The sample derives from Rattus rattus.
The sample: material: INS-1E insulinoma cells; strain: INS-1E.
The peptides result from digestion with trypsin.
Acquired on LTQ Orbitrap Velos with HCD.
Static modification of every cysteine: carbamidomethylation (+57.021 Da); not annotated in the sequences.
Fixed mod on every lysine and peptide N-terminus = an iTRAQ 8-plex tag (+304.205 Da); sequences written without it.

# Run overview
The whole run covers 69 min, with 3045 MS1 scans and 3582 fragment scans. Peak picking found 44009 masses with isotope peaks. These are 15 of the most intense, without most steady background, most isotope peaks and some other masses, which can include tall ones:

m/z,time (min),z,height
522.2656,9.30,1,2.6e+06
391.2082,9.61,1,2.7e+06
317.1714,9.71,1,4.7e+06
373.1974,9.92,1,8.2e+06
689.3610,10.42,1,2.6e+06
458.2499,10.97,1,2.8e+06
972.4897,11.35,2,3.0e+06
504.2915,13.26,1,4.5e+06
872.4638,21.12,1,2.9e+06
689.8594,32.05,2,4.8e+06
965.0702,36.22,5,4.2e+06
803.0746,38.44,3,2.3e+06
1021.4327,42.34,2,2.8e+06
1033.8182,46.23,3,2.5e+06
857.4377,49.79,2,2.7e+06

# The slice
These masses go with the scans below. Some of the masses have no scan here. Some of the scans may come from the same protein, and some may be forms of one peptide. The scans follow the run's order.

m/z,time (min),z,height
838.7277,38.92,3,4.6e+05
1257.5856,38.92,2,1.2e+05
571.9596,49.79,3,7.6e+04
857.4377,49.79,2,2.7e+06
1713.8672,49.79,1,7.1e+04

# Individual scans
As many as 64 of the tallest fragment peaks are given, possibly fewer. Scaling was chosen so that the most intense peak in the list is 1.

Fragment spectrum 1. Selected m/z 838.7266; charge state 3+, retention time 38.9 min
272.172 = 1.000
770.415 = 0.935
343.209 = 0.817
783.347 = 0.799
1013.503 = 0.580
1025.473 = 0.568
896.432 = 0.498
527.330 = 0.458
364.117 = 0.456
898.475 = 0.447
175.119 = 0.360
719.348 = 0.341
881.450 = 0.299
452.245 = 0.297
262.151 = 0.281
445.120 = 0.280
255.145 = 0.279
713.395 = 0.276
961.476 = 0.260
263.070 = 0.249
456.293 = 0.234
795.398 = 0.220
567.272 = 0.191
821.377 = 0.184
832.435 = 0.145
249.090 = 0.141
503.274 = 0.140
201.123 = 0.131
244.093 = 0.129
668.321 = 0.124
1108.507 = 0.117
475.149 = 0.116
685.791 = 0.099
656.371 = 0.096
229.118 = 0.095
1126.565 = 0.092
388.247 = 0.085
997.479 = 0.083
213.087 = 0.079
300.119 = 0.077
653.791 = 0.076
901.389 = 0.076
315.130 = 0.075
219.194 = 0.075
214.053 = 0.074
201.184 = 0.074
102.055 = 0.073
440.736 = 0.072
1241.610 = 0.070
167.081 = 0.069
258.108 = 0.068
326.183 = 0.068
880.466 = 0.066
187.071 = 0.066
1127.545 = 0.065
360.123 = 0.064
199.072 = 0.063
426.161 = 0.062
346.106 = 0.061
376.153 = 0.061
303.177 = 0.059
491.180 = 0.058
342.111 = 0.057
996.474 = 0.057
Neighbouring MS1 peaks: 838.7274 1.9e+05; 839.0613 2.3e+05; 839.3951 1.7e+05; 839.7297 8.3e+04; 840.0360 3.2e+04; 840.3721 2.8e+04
Ranked matches:
  M[Oxidation]DTDLETM[Oxidation]DLDQGGEALAPR: 99%
Source protein: U5 small nuclear ribonucleoprotein 200 kDa helicase (Snrnp200, F1LNJ2, Rattus norvegicus)
Marked peaks: 175.12 y1 +R, 272.17 y2 +P, 343.21 y3 +A, 456.29 y4 +L, 527.33 y5 +A, 656.37 y6 +E, 713.40 y7 +G, 770.42 y8 +G, 898.48 y9 +Q, 1013.50 y10 +D, 1241.61 y12 +DL, 452.25 b1 +M[Oxidation], 567.27 b2 +D, 668.32 b3 +T, 783.35 b4 +D, 896.43 b5 +L, 1025.47 b6 +E, 255.15 y2-NH3, 326.18 y3-NH3, 880.47 y9-H2O, 881.45 y9-NH3, 440.74 y9-H2O++, 996.47 y10-NH3, 503.27 b2-CH4SO, 719.35 b4-CH4SO, 832.44 b5-CH4SO, 961.48 b6-CH4SO, 1108.51 b7-H2O, 997.48 a6, 187.07 int(GE), 201.12 int(DL-CO), 229.12 int(DL), 244.09 int(DQ), 249.09 int(TM[Oxidation]), 258.11 int(GEA), 263.07 int(M[Oxidation]D), 315.13 int(GGEA), 346.11 int(TM[Oxidation]D-H2O), 364.12 int(TM[Oxidation]D), 376.15 int(M[Oxidation]DL), 491.18 int(M[Oxidation]DLD), 102.06 immonium E

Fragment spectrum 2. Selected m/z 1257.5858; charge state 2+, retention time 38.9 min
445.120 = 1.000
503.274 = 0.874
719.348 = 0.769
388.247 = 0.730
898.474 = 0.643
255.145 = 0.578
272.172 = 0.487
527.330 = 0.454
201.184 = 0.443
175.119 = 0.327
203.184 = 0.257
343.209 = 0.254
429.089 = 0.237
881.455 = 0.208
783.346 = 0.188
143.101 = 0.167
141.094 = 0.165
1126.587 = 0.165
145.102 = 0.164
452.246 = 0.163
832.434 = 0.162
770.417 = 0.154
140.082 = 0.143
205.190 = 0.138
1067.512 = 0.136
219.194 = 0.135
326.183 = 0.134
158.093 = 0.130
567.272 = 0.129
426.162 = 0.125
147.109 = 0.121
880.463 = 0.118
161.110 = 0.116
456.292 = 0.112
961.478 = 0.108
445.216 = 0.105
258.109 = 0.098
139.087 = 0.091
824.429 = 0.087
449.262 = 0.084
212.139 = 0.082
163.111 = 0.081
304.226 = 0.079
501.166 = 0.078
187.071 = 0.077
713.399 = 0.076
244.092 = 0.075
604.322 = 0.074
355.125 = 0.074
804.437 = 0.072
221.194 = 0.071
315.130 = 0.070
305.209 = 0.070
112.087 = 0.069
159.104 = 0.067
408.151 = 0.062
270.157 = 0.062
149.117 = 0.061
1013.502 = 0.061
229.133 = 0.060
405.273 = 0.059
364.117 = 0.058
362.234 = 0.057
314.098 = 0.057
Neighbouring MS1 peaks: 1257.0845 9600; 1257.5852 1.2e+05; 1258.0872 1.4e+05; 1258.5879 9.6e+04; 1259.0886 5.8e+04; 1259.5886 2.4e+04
The same neutral mass as scan 1, at another charge and at about the same time. Recurring here: that scan's y2, y3, y4, y5, y7, y8, y9 and y10.
Ranked matches:
  M[Oxidation]DTDLETM[Oxidation]DLDQGGEALAPR: 99%
Source protein: U5 small nuclear ribonucleoprotein 200 kDa helicase (Snrnp200, F1LNJ2, Rattus norvegicus)
Marked peaks: 175.12 y1 +R, 272.17 y2 +P, 343.21 y3 +A, 456.29 y4 +L, 527.33 y5 +A, 713.40 y7 +GE, 770.42 y8 +G, 898.47 y9 +Q, 1013.50 y10 +D, 1126.59 y11 +L, 452.25 b1 +M[Oxidation], 567.27 b2 +D, 783.35 b4 +TD, 158.09 y1-NH3, 255.15 y2-NH3, 326.18 y3-NH3, 880.46 y9-H2O, 881.46 y9-NH3, 503.27 b2-CH4SO, 604.32 b3-CH4SO, 719.35 b4-CH4SO, 832.43 b5-CH4SO, 961.48 b6-CH4SO, 244.09 int(GGE), 258.11 int(GEA), 315.13 int(GGEA), 364.12 int(TM[Oxidation]D), 112.09 immonium R-NH3, 305.21 intact tag

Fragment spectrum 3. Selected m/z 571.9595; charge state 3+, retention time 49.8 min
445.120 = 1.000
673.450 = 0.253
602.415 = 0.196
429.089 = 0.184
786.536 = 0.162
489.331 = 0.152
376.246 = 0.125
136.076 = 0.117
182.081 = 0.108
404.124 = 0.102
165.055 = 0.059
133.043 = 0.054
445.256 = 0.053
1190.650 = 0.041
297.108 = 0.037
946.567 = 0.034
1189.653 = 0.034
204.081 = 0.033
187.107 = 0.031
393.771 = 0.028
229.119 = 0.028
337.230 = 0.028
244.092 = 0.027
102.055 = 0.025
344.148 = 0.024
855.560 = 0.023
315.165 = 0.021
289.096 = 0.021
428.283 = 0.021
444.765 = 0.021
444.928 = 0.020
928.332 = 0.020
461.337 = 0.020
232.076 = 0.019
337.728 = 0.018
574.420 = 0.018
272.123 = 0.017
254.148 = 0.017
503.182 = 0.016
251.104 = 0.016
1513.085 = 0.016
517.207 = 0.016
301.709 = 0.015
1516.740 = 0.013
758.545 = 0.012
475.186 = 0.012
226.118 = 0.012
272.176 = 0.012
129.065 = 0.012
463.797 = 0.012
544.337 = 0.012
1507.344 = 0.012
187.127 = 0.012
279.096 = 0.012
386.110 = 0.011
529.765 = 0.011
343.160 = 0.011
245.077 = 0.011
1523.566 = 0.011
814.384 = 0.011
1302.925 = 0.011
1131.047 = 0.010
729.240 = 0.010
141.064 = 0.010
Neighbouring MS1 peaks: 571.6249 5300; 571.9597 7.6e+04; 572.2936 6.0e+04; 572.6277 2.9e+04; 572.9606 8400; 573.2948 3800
Ranked matches:
  ALLAICAGDVEDY: 99%
Source protein: Annexin A10 (Anxa10, A0ABK0L9T9, Rattus norvegicus)
Marked peaks: 182.08 y1 +Y, 297.11 y2 +D, 928.33 y8, 376.25 b1 +A, 489.33 b2 +L, 602.42 b3 +L, 673.45 b4 +A, 786.54 b5 +I, 946.57 b6 +C, 1189.65 b9 +AGD, 279.10 y2-H2O, 461.34 a2, 574.42 a3, 758.55 a5, 244.09 int(AGD), 272.12 int(GDV), 289.10 int(CAG), 343.16 int(AGDV), 344.15 int(DVE), 404.12 int(CAGD), 102.06 immonium E, 133.04 immonium C(cam), 136.08 immonium Y, 1190.65 b9 isotope

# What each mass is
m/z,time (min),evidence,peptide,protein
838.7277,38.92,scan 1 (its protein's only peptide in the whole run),M[Oxidation]DTDLETM[Oxidation]DLDQGGEALAPR,Snrnp200 (rests on one peptide)
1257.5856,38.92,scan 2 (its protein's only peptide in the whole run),M[Oxidation]DTDLETM[Oxidation]DLDQGGEALAPR,Snrnp200 (rests on one peptide)
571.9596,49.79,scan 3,ALLAICAGDVEDY,Anxa10
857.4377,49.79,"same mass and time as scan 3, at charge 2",ALLAICAGDVEDY,Anxa10
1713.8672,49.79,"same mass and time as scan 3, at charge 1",ALLAICAGDVEDY,Anxa10